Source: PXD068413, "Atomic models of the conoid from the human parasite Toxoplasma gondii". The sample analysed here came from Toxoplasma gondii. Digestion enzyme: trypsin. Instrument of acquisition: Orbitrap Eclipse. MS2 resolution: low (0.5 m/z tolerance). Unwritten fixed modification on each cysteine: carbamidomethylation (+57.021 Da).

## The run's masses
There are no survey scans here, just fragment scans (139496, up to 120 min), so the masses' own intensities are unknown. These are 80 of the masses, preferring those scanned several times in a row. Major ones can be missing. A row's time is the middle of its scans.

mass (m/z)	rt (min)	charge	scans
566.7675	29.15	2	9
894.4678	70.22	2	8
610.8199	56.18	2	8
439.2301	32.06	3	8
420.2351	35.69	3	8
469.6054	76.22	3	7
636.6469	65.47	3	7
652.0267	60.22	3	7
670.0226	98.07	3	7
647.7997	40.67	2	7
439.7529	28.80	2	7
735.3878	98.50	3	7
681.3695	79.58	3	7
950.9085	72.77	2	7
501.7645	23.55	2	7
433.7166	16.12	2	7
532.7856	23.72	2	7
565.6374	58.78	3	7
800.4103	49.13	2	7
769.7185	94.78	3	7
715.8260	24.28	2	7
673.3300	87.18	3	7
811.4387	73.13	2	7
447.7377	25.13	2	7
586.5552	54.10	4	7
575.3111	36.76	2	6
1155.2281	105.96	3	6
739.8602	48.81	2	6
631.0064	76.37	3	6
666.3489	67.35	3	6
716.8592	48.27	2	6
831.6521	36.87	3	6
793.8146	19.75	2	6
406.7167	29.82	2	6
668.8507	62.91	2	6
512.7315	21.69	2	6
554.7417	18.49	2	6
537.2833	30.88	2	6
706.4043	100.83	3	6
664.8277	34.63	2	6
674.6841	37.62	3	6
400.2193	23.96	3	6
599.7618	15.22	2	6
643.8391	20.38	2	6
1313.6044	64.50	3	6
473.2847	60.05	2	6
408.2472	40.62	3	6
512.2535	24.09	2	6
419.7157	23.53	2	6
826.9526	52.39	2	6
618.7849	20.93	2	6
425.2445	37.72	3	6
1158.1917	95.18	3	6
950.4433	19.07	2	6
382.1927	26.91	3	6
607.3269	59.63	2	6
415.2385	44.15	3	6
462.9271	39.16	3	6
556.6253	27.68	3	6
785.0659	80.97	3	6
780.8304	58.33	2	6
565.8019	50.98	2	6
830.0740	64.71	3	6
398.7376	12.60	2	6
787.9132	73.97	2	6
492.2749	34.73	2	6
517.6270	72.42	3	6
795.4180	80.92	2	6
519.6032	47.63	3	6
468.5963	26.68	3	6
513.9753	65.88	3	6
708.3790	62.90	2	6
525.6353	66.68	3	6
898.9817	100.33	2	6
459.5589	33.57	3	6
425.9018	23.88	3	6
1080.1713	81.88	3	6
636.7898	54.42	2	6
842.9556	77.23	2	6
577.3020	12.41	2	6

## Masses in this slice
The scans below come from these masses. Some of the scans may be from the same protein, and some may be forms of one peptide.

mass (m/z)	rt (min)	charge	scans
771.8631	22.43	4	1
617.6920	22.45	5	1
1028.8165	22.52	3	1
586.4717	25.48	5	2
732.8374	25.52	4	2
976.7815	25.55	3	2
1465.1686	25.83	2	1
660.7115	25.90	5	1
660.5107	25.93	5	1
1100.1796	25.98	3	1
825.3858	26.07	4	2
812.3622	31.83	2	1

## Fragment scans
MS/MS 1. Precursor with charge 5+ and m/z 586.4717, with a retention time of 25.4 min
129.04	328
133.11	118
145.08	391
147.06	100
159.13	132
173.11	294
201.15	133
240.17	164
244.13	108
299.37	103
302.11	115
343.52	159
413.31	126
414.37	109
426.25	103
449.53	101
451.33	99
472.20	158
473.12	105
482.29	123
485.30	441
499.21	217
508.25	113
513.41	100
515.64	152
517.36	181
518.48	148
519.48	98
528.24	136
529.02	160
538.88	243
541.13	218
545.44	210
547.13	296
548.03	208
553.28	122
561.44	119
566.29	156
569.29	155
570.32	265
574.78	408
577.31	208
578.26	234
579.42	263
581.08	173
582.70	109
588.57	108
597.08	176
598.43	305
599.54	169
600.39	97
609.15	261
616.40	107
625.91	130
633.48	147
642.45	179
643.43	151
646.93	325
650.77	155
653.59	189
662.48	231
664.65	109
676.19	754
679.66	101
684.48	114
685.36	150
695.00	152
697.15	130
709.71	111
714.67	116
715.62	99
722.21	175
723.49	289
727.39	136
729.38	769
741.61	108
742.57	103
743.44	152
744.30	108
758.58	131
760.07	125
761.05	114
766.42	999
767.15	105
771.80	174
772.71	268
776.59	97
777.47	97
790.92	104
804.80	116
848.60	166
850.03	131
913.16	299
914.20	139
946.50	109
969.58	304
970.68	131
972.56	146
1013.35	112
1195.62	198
Assignments: 145.08 a2, 173.11 b2, 302.11 b3, 413.31 y3, 485.30 y8 2+, 499.21 b5-H2O, 517.36 b5, 528.24 y4, 598.43 y10 2+ or b6-H2O, 616.40 b6, 642.45 y5, 646.93 y16 3+, 729.38 y18 3+ or b19 3+, 743.44 y6, 790.92 y13 2+, 848.60 y14 2+, 913.16 y15 2+, 969.58 y8 or y16 2+, 1195.62 y10
Top hit: TAEQSVQCSLEDEKKPEPETNDTHR - near certain

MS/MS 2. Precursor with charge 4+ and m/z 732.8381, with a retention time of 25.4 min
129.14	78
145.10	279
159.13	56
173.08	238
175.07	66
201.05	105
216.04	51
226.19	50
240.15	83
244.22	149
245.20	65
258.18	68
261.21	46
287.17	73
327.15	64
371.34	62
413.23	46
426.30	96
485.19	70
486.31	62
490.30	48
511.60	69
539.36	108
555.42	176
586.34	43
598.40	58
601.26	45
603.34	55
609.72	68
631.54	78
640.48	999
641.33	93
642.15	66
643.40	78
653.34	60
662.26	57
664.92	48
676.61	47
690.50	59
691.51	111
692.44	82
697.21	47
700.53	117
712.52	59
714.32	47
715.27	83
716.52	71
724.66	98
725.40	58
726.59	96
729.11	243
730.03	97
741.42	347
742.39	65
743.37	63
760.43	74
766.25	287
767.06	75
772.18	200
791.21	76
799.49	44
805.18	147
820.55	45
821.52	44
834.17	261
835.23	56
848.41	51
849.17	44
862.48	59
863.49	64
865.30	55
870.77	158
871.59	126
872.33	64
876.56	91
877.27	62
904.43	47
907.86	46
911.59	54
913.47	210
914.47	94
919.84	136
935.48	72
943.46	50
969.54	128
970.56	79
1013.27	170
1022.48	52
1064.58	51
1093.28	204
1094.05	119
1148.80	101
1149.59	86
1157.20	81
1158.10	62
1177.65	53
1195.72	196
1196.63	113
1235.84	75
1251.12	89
The same neutral mass as scan 1, at another charge and at about the same time. Shared peaks include scan 1's b2, y10 and y13 2+.
Assignments: 145.10 a2, 173.08 b2, 175.07 y1, 725.40 y6-H2O, 726.59 y12 2+, 791.21 y13 2+, 805.18 y20 3+, 872.33 y7, 876.56 y22 3+ or a8, 904.43 b8, 919.84 y23 3+, 969.54 y8, 970.56 y8 M+1, 1013.27 y17 2+, 1093.28 y18 2+, 1157.20 y19 2+, 1177.65 y10-H2O, 1195.72 y10, 1196.63 y10 M+1
Top hit: TAEQSVQCSLEDEKKPEPETNDTHR - near certain

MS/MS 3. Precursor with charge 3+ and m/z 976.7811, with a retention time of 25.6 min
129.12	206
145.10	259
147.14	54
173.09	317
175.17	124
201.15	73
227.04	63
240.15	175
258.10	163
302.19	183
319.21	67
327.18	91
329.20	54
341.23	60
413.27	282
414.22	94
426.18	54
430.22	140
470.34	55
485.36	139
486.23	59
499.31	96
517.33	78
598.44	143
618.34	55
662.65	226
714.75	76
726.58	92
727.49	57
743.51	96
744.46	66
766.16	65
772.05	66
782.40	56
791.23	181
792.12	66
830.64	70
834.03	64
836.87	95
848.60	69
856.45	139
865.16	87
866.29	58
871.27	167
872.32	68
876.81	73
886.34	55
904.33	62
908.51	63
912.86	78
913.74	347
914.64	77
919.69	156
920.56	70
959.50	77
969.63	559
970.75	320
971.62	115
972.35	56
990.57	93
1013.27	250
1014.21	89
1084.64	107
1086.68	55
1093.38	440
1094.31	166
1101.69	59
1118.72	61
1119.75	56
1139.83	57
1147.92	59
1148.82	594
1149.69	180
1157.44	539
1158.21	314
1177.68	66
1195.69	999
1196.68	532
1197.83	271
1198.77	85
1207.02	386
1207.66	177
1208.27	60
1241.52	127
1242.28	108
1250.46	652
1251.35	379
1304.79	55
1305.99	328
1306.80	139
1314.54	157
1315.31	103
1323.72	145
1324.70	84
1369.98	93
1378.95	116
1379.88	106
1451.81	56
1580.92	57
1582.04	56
The same neutral mass as scan 1, in a different charge state and at about the same time. Shared peaks include that scan's b3, b5, y3, y6, y8 2+, y10, y13 2+ and y14 2+.
Assignments: 145.10 a2, 173.09 b2, 175.17 y1, 302.19 b3, 413.27 y3, 414.22 y3 M+1, 430.22 b4, 485.36 y8 2+, 499.31 b5-H2O, 517.33 b5, 598.44 y10 2+ or b6-H2O, 662.65 y11 2+, 726.58 y12 2+, 743.51 y6, 791.23 y13 2+, 848.60 y14 2+, 886.34 b8-H2O, 919.69 y23 3+, 969.63 y16 2+ or y8, 1013.27 y17 2+, 1093.38 y18 2+ or b19 2+, 1157.44 y19 2+, 1195.69 y10, 1196.68 y10 M+1, 1207.02 y20 2+, 1250.46 y21 2+, 1314.54 y22 2+, 1323.72 y11, 1324.70 y11 M+1, 1378.95 y23 2+, 1451.81 y12, 1580.92 y13, 1582.04 y13 M+1
Top hit: TAEQSVQCSLEDEKKPEPETNDTHR - near certain

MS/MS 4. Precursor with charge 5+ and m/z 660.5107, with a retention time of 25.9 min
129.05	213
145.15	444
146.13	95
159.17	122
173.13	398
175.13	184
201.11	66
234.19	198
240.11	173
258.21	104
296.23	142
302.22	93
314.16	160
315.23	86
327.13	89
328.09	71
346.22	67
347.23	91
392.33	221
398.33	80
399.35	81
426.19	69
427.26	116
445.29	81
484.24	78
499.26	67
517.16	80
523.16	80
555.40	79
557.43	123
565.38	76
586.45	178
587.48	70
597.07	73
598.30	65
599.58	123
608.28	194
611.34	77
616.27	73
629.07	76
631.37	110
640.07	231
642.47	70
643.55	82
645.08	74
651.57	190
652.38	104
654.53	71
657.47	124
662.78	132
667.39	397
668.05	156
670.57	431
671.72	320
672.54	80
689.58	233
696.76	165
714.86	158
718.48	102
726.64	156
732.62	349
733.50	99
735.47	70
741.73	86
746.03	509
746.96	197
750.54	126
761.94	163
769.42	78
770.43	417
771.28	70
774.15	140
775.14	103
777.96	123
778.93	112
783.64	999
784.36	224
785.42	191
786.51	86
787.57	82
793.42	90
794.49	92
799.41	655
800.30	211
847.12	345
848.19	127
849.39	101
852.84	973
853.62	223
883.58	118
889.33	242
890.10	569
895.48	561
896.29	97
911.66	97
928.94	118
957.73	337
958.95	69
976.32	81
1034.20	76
Against scan 2, the neutral mass is about 370.19 Da heavier. The peaks in common include scan 2's b2 and y1. Moved by the same mass, divided by the ion's charge: that scan's y12 2+ to 911.66 (y15 2+ here), y13 2+ to 976.32 (y16 2+ here).
Assignments: 145.15 a2, 173.13 b2, 175.13 y1, 302.22 b3, 392.33 y6 2+, 499.26 b5-H2O, 517.16 b5, 557.43 y9 2+, 565.38 y14 3+, 616.27 b6, 670.57 y11 2+, 732.62 y18 3+, 770.43 y19 3+, 783.64 y6 or y13 2+, 799.41 y20 3+, 852.84 y21 3+, 895.48 y22 3+, 911.66 y15 2+, 976.32 y16 2+
Top hit: TAEQSVQCSLEDEKKPEPETNDTHRVDR - near certain

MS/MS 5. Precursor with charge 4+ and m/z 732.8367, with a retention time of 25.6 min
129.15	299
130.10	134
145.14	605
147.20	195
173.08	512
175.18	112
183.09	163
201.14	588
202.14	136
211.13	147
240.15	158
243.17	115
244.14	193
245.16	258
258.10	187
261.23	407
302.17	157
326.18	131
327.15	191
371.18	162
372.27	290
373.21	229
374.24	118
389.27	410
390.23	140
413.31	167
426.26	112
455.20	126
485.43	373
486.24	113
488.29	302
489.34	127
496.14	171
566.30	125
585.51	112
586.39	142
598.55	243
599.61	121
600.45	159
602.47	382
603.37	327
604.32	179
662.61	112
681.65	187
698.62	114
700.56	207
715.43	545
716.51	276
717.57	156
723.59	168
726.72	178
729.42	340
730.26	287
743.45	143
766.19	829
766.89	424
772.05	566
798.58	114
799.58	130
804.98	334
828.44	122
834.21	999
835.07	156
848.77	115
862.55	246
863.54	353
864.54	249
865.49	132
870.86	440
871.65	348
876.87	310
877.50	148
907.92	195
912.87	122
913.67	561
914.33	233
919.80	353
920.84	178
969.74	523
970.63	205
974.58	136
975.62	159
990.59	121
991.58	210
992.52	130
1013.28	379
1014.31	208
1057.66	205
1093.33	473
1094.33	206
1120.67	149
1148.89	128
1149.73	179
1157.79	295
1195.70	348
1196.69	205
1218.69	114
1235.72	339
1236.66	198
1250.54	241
Same neutral mass as scan 3, at another charge and at about the same time. Shared peaks include that scan's y3, y6, y10, y11 2+, y12 2+, y14 2+, y17 2+ and y23 3+.
Assignments: 145.14 a2, 173.08 b2, 175.18 y1, 302.17 b3, 413.31 y3, 598.55 y10 2+ or b6-H2O, 662.61 y11 2+, 726.72 y12 2+, 729.42 y18 3+ or b19 3+, 743.45 y6, 772.05 y19 3+, 804.98 y20 3+, 834.21 y21 3+, 848.77 y14 2+, 876.87 y22 3+, 919.80 y23 3+, 969.74 y16 2+ or y8, 974.58 b9-NH3, 991.58 b9, 992.52 b9 M+1, 1013.28 y17 2+, 1093.33 y18 2+, 1195.70 y10, 1196.69 y10 M+1
Top hit: TAEQSVQCSLEDEKKPEPETNDTHR - near certain

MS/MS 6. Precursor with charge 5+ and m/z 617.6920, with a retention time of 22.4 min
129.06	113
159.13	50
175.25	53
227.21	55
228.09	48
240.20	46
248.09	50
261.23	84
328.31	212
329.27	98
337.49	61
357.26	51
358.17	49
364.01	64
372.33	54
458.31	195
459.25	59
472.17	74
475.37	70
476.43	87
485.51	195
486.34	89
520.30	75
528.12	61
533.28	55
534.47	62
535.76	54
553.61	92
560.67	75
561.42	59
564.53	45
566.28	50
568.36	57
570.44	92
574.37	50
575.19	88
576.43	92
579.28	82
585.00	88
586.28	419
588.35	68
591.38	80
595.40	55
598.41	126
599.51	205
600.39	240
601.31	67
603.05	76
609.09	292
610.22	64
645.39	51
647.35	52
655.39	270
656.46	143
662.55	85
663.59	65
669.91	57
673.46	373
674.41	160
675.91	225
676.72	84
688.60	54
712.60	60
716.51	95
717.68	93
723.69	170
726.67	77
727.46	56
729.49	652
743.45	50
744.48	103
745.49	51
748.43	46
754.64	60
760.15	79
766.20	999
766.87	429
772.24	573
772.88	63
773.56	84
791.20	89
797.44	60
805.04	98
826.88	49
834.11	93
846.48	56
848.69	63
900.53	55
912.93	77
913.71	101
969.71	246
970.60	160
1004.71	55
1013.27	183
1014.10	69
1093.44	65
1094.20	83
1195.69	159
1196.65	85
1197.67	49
Compared with scan 2, this peptide measures about 156.10 Da heavier. Shared peaks include scan 2's y1, y10, y13 2+, y17 2+ and y20 3+.
Assignments: 129.06 a1, 175.25 y1, 240.20 b2-H2O, 458.31 b4, 459.25 b4 M+1, 485.51 y8 2+, 568.36 b5-H2O, 586.28 b5, 598.41 y10 2+, 655.39 b6-H2O, 656.46 b6-H2O M+1, 662.55 y11 2+, 673.46 b6, 674.41 b6 M+1, 675.91 y17 3+, 729.49 y18 3+, 743.45 y6, 791.20 y13 2+, 805.04 y20 3+, 834.11 y21 3+, 848.69 y14 2+, 900.53 b8, 969.71 y16 2+ or y8, 1013.27 y17 2+, 1195.69 y10, 1196.65 y10 M+1
Top hit: RTAEQSVQCSLEDEKKPEPETNDTHR - near certain

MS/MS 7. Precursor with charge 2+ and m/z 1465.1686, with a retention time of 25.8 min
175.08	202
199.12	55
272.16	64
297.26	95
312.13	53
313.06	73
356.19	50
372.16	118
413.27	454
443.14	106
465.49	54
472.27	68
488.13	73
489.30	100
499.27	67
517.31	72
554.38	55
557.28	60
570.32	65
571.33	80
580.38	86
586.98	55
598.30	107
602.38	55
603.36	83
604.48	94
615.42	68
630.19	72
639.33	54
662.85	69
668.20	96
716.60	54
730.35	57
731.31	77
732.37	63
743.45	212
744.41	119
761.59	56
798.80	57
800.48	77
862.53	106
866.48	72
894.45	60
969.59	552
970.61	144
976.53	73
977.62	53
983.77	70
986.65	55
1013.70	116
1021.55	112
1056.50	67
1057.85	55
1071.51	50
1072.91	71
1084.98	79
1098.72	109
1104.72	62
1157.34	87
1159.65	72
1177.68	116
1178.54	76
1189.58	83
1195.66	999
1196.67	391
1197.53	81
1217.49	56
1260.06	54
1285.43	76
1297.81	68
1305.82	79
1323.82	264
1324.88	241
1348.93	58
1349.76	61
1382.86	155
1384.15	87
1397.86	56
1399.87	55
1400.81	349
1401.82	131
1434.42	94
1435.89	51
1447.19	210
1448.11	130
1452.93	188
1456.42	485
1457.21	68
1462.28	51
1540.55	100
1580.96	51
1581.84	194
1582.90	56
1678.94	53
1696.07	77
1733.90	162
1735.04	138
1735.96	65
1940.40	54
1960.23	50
Assignments: 175.08 y1, 312.13 y2, 413.27 y3, 489.30 a5, 499.27 b5-H2O, 517.31 b5, 598.30 b6-H2O, 716.60 a7, 743.45 y6, 969.59 y8, 970.61 y8 M+1, 1098.72 y9, 1104.72 b10, 1157.34 y19 2+, 1177.68 y10-H2O, 1195.66 y10, 1196.67 y10 M+1, 1323.82 y11, 1324.88 y11 M+1, 1580.96 y13, 1678.94 y14-NH3, 1696.07 y14, 1733.90 b15, 1735.04 b15 M+1
Top hit: TAEQSVQCSLEDEKKPEPETNDTHR selected as M+1 - near certain

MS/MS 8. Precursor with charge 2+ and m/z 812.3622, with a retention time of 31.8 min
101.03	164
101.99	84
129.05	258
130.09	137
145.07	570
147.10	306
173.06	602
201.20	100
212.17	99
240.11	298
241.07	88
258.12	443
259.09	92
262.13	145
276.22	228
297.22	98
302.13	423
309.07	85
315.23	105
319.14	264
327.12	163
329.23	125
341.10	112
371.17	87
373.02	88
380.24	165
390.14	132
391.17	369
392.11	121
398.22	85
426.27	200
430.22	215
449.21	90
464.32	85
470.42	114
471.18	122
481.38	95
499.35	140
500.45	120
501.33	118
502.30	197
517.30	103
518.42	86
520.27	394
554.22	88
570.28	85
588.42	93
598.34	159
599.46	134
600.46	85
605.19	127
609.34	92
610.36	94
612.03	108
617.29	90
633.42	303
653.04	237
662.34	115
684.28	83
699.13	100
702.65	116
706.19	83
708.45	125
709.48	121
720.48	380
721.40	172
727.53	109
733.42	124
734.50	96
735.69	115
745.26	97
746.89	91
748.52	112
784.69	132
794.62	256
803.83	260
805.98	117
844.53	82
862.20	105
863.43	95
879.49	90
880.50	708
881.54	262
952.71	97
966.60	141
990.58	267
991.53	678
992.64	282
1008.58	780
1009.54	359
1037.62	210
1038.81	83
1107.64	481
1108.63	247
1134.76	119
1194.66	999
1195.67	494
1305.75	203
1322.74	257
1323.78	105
Relative to scan 5, this peptide measures about 1304.61 Da lighter. Recurring here: scan 5's b2, b3 and b9.
Assignments: 145.07 a2, 147.10 y1, 173.06 b2, 276.22 y2, 302.13 b3, 391.17 y3, 392.11 y3 M+1, 430.22 b4, 499.35 b5-H2O, 502.30 y4-H2O, 517.30 b5, 520.27 y4, 588.42 a6, 598.34 b6-H2O, 633.42 y5, 720.48 y6, 721.40 y6 M+1, 880.50 y7, 881.54 y7 M+1, 991.53 b9, 992.64 b9 M+1, 1008.58 y8, 1009.54 y8 M+1, 1107.64 y9, 1108.63 y9 M+1, 1194.66 y10, 1195.67 y10 M+1, 1322.74 y11, 1323.78 y11 M+1
Top hit: TAEQSVQCSLEDEK - near certain

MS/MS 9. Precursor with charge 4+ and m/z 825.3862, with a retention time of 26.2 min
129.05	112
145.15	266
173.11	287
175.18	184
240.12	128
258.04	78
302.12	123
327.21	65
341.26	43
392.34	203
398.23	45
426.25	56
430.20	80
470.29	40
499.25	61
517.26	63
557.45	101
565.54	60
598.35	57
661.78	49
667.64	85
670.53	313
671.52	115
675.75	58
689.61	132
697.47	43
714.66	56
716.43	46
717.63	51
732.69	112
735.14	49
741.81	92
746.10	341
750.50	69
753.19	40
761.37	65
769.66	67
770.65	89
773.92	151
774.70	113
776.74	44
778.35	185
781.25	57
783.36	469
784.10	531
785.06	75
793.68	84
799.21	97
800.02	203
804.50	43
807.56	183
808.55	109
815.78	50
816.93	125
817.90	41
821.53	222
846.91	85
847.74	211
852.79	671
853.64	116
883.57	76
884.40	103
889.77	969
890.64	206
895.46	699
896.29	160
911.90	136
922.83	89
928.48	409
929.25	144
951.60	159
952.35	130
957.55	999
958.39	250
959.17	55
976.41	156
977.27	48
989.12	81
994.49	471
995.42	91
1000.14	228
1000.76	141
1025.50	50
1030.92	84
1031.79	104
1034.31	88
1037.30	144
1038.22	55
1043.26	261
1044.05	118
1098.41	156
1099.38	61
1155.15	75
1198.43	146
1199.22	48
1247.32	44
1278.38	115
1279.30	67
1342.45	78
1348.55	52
The same neutral mass as scan 4, in a different charge state and at about the same time. The peaks in common include scan 4's y9 2+, y11 2+, y15 2+, y16 2+, y18 3+, y20 3+, y21 3+ and y22 3+.
Assignments: 145.15 a2, 173.11 b2, 175.18 y1, 302.12 b3, 392.34 y6 2+, 430.20 b4, 499.25 b5-H2O, 517.26 b5, 557.45 y9 2+, 598.35 b6-H2O, 670.53 y11 2+, 689.61 y17 3+, 732.69 y18 3+, 783.36 y6, 799.21 y20 3+, 847.74 y14 2+, 852.79 y21 3+, 895.46 y22 3+, 911.90 y15 2+, 928.48 y23 3+, 957.55 y24 3+, 976.41 y16 2+, 1000.14 y25 3+, 1098.41 y18 2+, 1198.43 y20 2+, 1278.38 y21 2+, 1342.45 y22 2+, 1348.55 b12
Top hit: TAEQSVQCSLEDEKKPEPETNDTHRVDR - near certain

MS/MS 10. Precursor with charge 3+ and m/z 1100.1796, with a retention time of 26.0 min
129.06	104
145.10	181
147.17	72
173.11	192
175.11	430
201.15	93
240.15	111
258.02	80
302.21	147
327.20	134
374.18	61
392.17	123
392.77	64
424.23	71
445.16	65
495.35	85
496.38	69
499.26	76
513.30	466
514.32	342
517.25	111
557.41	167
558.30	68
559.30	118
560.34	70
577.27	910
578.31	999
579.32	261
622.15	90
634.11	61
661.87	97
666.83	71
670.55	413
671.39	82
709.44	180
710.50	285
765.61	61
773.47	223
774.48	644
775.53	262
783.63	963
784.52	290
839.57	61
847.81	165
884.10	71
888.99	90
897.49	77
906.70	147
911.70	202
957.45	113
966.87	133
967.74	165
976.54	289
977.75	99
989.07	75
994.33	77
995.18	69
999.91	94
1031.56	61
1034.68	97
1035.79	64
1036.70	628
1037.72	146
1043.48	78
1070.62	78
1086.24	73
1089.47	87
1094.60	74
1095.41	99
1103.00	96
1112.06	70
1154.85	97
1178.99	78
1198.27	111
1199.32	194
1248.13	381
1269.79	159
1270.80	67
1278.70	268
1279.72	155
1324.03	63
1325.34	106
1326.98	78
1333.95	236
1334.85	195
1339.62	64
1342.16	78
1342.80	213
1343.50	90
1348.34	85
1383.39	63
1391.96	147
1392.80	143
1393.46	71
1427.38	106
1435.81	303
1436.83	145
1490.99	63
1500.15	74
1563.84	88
The same neutral mass as scan 4, at another charge and at about the same time. Recurring here: that scan's b2, b3, b5, y1, y6 2+, y9 2+, y11 2+ and y15 2+.
Assignments: 145.10 a2, 173.11 b2, 175.11 y1, 302.21 b3, 392.17 y6 2+, 499.26 b5-H2O, 517.25 b5, 557.41 y9 2+, 622.15 y10 2+, 670.55 y11 2+, 783.63 y6, 784.52 y6 M+1, 847.81 y14 2+, 911.70 y15 2+, 957.45 y24 3+, 999.91 y25 3+, 1154.85 y19 2+, 1198.27 y20 2+, 1339.62 y11, 1342.16 y22 2+, 1391.96 y23 2+, 1563.84 y26 2+
Top hit: TAEQSVQCSLEDEKKPEPETNDTHRVDR - near certain

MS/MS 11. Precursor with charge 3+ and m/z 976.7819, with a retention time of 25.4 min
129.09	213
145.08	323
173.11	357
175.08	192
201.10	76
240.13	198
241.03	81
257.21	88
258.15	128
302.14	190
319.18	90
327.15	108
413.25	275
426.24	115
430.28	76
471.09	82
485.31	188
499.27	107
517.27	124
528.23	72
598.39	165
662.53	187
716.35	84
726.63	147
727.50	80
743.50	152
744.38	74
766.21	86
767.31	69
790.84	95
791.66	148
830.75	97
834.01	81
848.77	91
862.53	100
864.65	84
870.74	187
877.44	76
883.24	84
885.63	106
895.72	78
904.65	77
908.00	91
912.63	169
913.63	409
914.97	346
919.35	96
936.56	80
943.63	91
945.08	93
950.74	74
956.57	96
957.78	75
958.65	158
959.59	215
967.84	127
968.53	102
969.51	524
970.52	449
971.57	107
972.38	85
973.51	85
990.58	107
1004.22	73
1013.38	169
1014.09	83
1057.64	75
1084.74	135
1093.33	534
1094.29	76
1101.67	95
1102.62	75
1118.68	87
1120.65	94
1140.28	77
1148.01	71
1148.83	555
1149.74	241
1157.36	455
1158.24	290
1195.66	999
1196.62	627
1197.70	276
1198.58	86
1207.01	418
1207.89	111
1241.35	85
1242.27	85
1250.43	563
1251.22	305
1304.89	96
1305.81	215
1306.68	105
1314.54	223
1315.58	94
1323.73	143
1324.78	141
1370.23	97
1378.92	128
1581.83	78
The same neutral mass as scan 2, in a different charge state and at about the same time. Recurring here: that scan's b2, y1, y10, y12 2+, y13 2+ and y19 2+.
Assignments: 145.08 a2, 173.11 b2, 175.08 y1, 302.14 b3, 413.25 y3, 430.28 b4, 499.27 b5-H2O, 517.27 b5, 528.23 y4, 598.39 y10 2+ or b6-H2O, 662.53 y11 2+, 716.35 a7, 726.63 y12 2+, 743.50 y6, 744.38 b7, 790.84 y13 2+, 848.77 y14 2+, 969.51 y8 or y16 2+, 973.51 b9-H2O, 1004.22 y17-H2O 2+, 1093.33 y18 2+ or b19 2+, 1148.01 y19-H2O 2+, 1157.36 y19 2+, 1195.66 y10, 1196.62 y10 M+1, 1207.01 y20 2+, 1250.43 y21 2+, 1323.73 y11, 1324.78 y11 M+1, 1378.92 y23 2+
Top hit: TAEQSVQCSLEDEKKPEPETNDTHR - near certain

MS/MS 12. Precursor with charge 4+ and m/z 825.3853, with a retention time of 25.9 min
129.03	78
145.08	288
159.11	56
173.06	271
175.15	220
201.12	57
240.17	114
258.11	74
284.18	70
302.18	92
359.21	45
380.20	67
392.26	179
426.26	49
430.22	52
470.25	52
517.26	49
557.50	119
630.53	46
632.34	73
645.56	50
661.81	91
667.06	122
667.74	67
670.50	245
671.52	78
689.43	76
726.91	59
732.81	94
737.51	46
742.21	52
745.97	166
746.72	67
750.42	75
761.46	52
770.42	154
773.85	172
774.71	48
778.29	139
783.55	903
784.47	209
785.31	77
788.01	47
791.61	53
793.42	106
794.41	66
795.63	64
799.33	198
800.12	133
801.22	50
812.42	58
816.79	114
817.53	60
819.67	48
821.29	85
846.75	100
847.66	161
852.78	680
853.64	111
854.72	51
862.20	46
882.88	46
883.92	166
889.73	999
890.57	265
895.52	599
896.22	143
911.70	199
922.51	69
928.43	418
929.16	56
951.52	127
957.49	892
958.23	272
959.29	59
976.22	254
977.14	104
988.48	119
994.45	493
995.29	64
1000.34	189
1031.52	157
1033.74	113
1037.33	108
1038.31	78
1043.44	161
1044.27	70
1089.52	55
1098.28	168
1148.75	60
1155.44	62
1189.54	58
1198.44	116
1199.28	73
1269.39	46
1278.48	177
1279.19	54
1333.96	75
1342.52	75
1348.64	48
The same precursor as scan 9 and at about the same time. The peaks in common include scan 9's y18 2+, y20 2+, y20 3+, y21 2+, y21 3+, y22 3+, y23 3+ and y24 3+.
Assignments: 145.08 a2, 173.06 b2, 175.15 y1, 284.18 b3-H2O, 302.18 b3, 392.26 y6 2+, 430.22 b4, 517.26 b5, 557.50 y9 2+, 670.50 y11 2+, 770.42 y19 3+, 783.55 y6, 784.47 y6 M+1, 799.33 y20 3+, 821.29 prec-H2O 4+, 847.66 y14 2+, 852.78 y21 3+, 895.52 y22 3+, 911.70 y15 2+, 928.43 y23 3+, 957.49 y24 3+, 976.22 y16 2+, 1033.74 y17 2+, 1098.28 y18 2+, 1198.44 y20 2+, 1278.48 y21 2+, 1348.64 b12
Top hit: TAEQSVQCSLEDEKKPEPETNDTHRVDR - near certain

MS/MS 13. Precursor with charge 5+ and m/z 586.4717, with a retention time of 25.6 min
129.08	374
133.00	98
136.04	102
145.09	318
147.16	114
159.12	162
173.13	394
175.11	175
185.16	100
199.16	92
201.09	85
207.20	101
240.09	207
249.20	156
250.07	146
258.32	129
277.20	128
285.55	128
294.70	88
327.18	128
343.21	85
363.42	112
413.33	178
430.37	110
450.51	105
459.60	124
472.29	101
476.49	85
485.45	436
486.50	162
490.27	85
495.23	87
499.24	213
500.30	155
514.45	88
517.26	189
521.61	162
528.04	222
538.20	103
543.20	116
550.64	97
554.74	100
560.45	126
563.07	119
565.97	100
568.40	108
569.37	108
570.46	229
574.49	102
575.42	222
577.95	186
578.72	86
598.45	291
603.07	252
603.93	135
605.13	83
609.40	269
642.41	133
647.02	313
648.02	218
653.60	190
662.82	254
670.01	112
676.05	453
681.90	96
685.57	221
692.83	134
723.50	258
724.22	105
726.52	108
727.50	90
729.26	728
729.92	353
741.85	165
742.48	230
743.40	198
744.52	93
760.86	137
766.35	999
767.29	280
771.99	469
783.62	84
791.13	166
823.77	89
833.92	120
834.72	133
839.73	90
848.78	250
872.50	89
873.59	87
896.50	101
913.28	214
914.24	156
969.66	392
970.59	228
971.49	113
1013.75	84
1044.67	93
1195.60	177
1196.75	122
Same precursor as scan 1 and at about the same time. Shared peaks include that scan's b5, y3, y5, y8 2+, y10, y13 2+, y14 2+ and y16 3+.
Assignments: 145.09 a2, 173.13 b2, 175.11 y1, 413.33 y3, 485.45 y8 2+, 499.24 b5-H2O, 517.26 b5, 642.41 y5, 647.02 y16 3+, 676.05 y17 3+, 729.26 y18 3+, 771.99 y19 3+, 791.13 y13 2+, 848.78 y14 2+, 872.50 y7, 969.66 y16 2+ or y8, 1195.60 y10, 1196.75 y10 M+1
Top hit: TAEQSVQCSLEDEKKPEPETNDTHR - near certain

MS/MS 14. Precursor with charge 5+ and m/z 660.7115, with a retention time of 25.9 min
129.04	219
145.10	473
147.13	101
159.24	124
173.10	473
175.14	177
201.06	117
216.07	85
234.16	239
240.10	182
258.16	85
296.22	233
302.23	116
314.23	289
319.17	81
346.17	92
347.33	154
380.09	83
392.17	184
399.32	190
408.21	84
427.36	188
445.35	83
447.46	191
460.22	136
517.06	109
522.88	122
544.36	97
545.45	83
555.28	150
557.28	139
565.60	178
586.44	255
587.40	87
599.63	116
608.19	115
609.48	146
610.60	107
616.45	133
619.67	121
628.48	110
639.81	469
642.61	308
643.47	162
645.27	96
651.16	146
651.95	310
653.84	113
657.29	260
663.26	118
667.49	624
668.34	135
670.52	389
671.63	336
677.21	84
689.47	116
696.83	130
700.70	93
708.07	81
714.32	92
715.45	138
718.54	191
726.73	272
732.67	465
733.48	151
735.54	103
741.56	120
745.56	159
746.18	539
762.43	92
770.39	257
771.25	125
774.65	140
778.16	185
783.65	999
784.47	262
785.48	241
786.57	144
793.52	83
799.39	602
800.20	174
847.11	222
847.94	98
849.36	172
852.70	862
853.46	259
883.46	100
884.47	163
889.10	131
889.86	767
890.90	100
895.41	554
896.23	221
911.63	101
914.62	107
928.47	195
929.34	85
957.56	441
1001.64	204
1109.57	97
Assignments: 145.10 a2, 173.10 b2, 175.14 y1, 302.23 b3, 670.52 y11 2+, 732.67 y18 3+, 783.65 y6 or y13 2+, 799.39 y20 3+, 852.70 y21 3+, 895.41 y22 3+, 911.63 y15 2+, 957.56 y24 3+
Top hit: TAEQSVQCSLEDEKKPEPETNDTHRVDR selected as M+1 - near certain

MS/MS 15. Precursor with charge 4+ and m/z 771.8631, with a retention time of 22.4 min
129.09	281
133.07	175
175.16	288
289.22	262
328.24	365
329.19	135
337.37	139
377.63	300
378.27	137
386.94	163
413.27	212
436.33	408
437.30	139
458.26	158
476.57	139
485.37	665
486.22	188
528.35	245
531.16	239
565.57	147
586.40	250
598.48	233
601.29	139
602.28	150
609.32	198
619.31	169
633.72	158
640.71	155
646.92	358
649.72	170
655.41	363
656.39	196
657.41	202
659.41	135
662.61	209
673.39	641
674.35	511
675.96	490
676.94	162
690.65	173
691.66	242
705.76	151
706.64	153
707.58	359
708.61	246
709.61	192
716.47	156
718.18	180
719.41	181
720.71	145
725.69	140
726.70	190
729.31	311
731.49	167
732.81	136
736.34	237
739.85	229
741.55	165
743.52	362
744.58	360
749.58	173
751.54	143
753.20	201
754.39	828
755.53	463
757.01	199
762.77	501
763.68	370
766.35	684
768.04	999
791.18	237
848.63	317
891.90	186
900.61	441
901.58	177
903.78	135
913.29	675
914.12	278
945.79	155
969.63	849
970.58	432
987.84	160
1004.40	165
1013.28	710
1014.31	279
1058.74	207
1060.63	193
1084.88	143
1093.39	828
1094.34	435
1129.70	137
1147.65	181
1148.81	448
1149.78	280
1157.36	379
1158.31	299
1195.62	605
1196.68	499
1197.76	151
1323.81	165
Same neutral mass as scan 6, at another charge and at about the same time. The peaks in common include that scan's y10, y10 2+, y11 2+, y13 2+, y14 2+, y17 2+, y17 3+ and y18 3+.
Assignments: 175.16 y1, 337.37 b6 2+, 386.94 b7 2+, 413.27 y3, 458.26 b4, 485.37 y8 2+, 528.35 y4, 531.16 b9 2+, 586.40 b5, 598.48 y10 2+, 609.32 y15 3+, 646.92 y16 3+, 655.41 b6-H2O, 656.39 b6-H2O M+1, 662.61 y11 2+, 673.39 b6, 675.96 y17 3+, 726.70 y12 2+, 729.31 y18 3+, 743.52 y6, 753.20 b13 2+, 791.18 y13 2+, 848.63 y14 2+, 900.61 b8, 901.58 b8 M+1, 913.29 y15 2+, 945.79 b16 2+, 969.63 y8 or y16 2+, 1013.28 y17 2+, 1058.74 b18 2+, 1060.63 b9, 1093.39 y18 2+, 1129.70 b10-H2O, 1147.65 b10, 1157.36 y19 2+, 1195.62 y10, 1196.68 y10 M+1, 1323.81 y11
Top hit: RTAEQSVQCSLEDEKKPEPETNDTHR - near certain

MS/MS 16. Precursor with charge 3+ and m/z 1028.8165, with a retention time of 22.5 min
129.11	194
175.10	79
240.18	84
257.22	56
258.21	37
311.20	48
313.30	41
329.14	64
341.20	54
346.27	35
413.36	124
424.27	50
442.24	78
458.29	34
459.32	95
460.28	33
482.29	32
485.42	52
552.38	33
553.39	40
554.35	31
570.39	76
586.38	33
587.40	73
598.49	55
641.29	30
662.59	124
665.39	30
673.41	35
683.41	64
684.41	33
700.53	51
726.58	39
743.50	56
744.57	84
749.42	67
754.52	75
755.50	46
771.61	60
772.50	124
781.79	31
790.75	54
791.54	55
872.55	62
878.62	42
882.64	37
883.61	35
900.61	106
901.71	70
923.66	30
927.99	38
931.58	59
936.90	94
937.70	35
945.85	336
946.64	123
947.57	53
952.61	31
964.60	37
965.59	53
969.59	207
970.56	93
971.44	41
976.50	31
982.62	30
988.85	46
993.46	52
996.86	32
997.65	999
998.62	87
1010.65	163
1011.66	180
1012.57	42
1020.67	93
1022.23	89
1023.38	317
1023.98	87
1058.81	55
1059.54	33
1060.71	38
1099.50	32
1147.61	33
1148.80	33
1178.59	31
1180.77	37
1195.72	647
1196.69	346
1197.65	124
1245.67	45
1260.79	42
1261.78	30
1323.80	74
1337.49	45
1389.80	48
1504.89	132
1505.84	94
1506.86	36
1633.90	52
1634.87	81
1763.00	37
The same neutral mass as scan 6, in a different charge state and at about the same time. The peaks in common include that scan's b5, b6, b8, y6, y8 2+, y10, y10 2+ and y11 2+.
Assignments: 240.18 b2-H2O, 413.36 y3, 458.29 b4, 485.42 y8 2+, 586.38 b5, 598.49 y10 2+, 662.59 y11 2+, 673.41 b6, 743.50 y6, 744.57 a7 or b13-NH3 2+, 754.52 b7-H2O, 772.50 b7, 882.64 b8-H2O, 900.61 b8, 901.71 b8 M+1, 945.85 b16 2+, 969.59 y8, 970.56 y8 M+1, 1058.81 b18 2+, 1060.71 b9, 1147.61 b10, 1195.72 y10, 1196.69 y10 M+1, 1260.79 b11, 1261.78 b11 M+1, 1323.80 y11, 1389.80 b12, 1504.89 b13, 1505.84 b13 M+1, 1633.90 b14
Top hit: RTAEQSVQCSLEDEKKPEPETNDTHR - near certain

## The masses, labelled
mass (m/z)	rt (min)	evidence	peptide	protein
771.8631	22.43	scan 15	RTAEQSVQCSLEDEKKPEPETNDTHR	Uncharacterized protein (A0A125YVR2)
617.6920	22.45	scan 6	RTAEQSVQCSLEDEKKPEPETNDTHR	Uncharacterized protein (A0A125YVR2)
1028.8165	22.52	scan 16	RTAEQSVQCSLEDEKKPEPETNDTHR	Uncharacterized protein (A0A125YVR2)
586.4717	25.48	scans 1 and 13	TAEQSVQCSLEDEKKPEPETNDTHR	Uncharacterized protein (A0A125YVR2)
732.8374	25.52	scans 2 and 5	TAEQSVQCSLEDEKKPEPETNDTHR	Uncharacterized protein (A0A125YVR2)
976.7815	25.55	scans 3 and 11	TAEQSVQCSLEDEKKPEPETNDTHR	Uncharacterized protein (A0A125YVR2)
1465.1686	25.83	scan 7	TAEQSVQCSLEDEKKPEPETNDTHR selected as M+1	Uncharacterized protein (A0A125YVR2)
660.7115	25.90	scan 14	TAEQSVQCSLEDEKKPEPETNDTHRVDR selected as M+1	Uncharacterized protein (A0A125YVR2)
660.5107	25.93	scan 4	TAEQSVQCSLEDEKKPEPETNDTHRVDR	Uncharacterized protein (A0A125YVR2)
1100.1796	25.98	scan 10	TAEQSVQCSLEDEKKPEPETNDTHRVDR	Uncharacterized protein (A0A125YVR2)
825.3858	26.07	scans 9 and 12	TAEQSVQCSLEDEKKPEPETNDTHRVDR	Uncharacterized protein (A0A125YVR2)
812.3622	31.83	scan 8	TAEQSVQCSLEDEK	Uncharacterized protein (A0A125YVR2)

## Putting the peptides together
- Scans 1, 2, 3, 4, 5, 6, 7, 8, 9, 10, 11, 12, 13, 14, 15 and 16: 4 peptides of Uncharacterized protein (TGME49_315510, A0A125YVR2). These scans cover residues 124-152 of its 460 residues.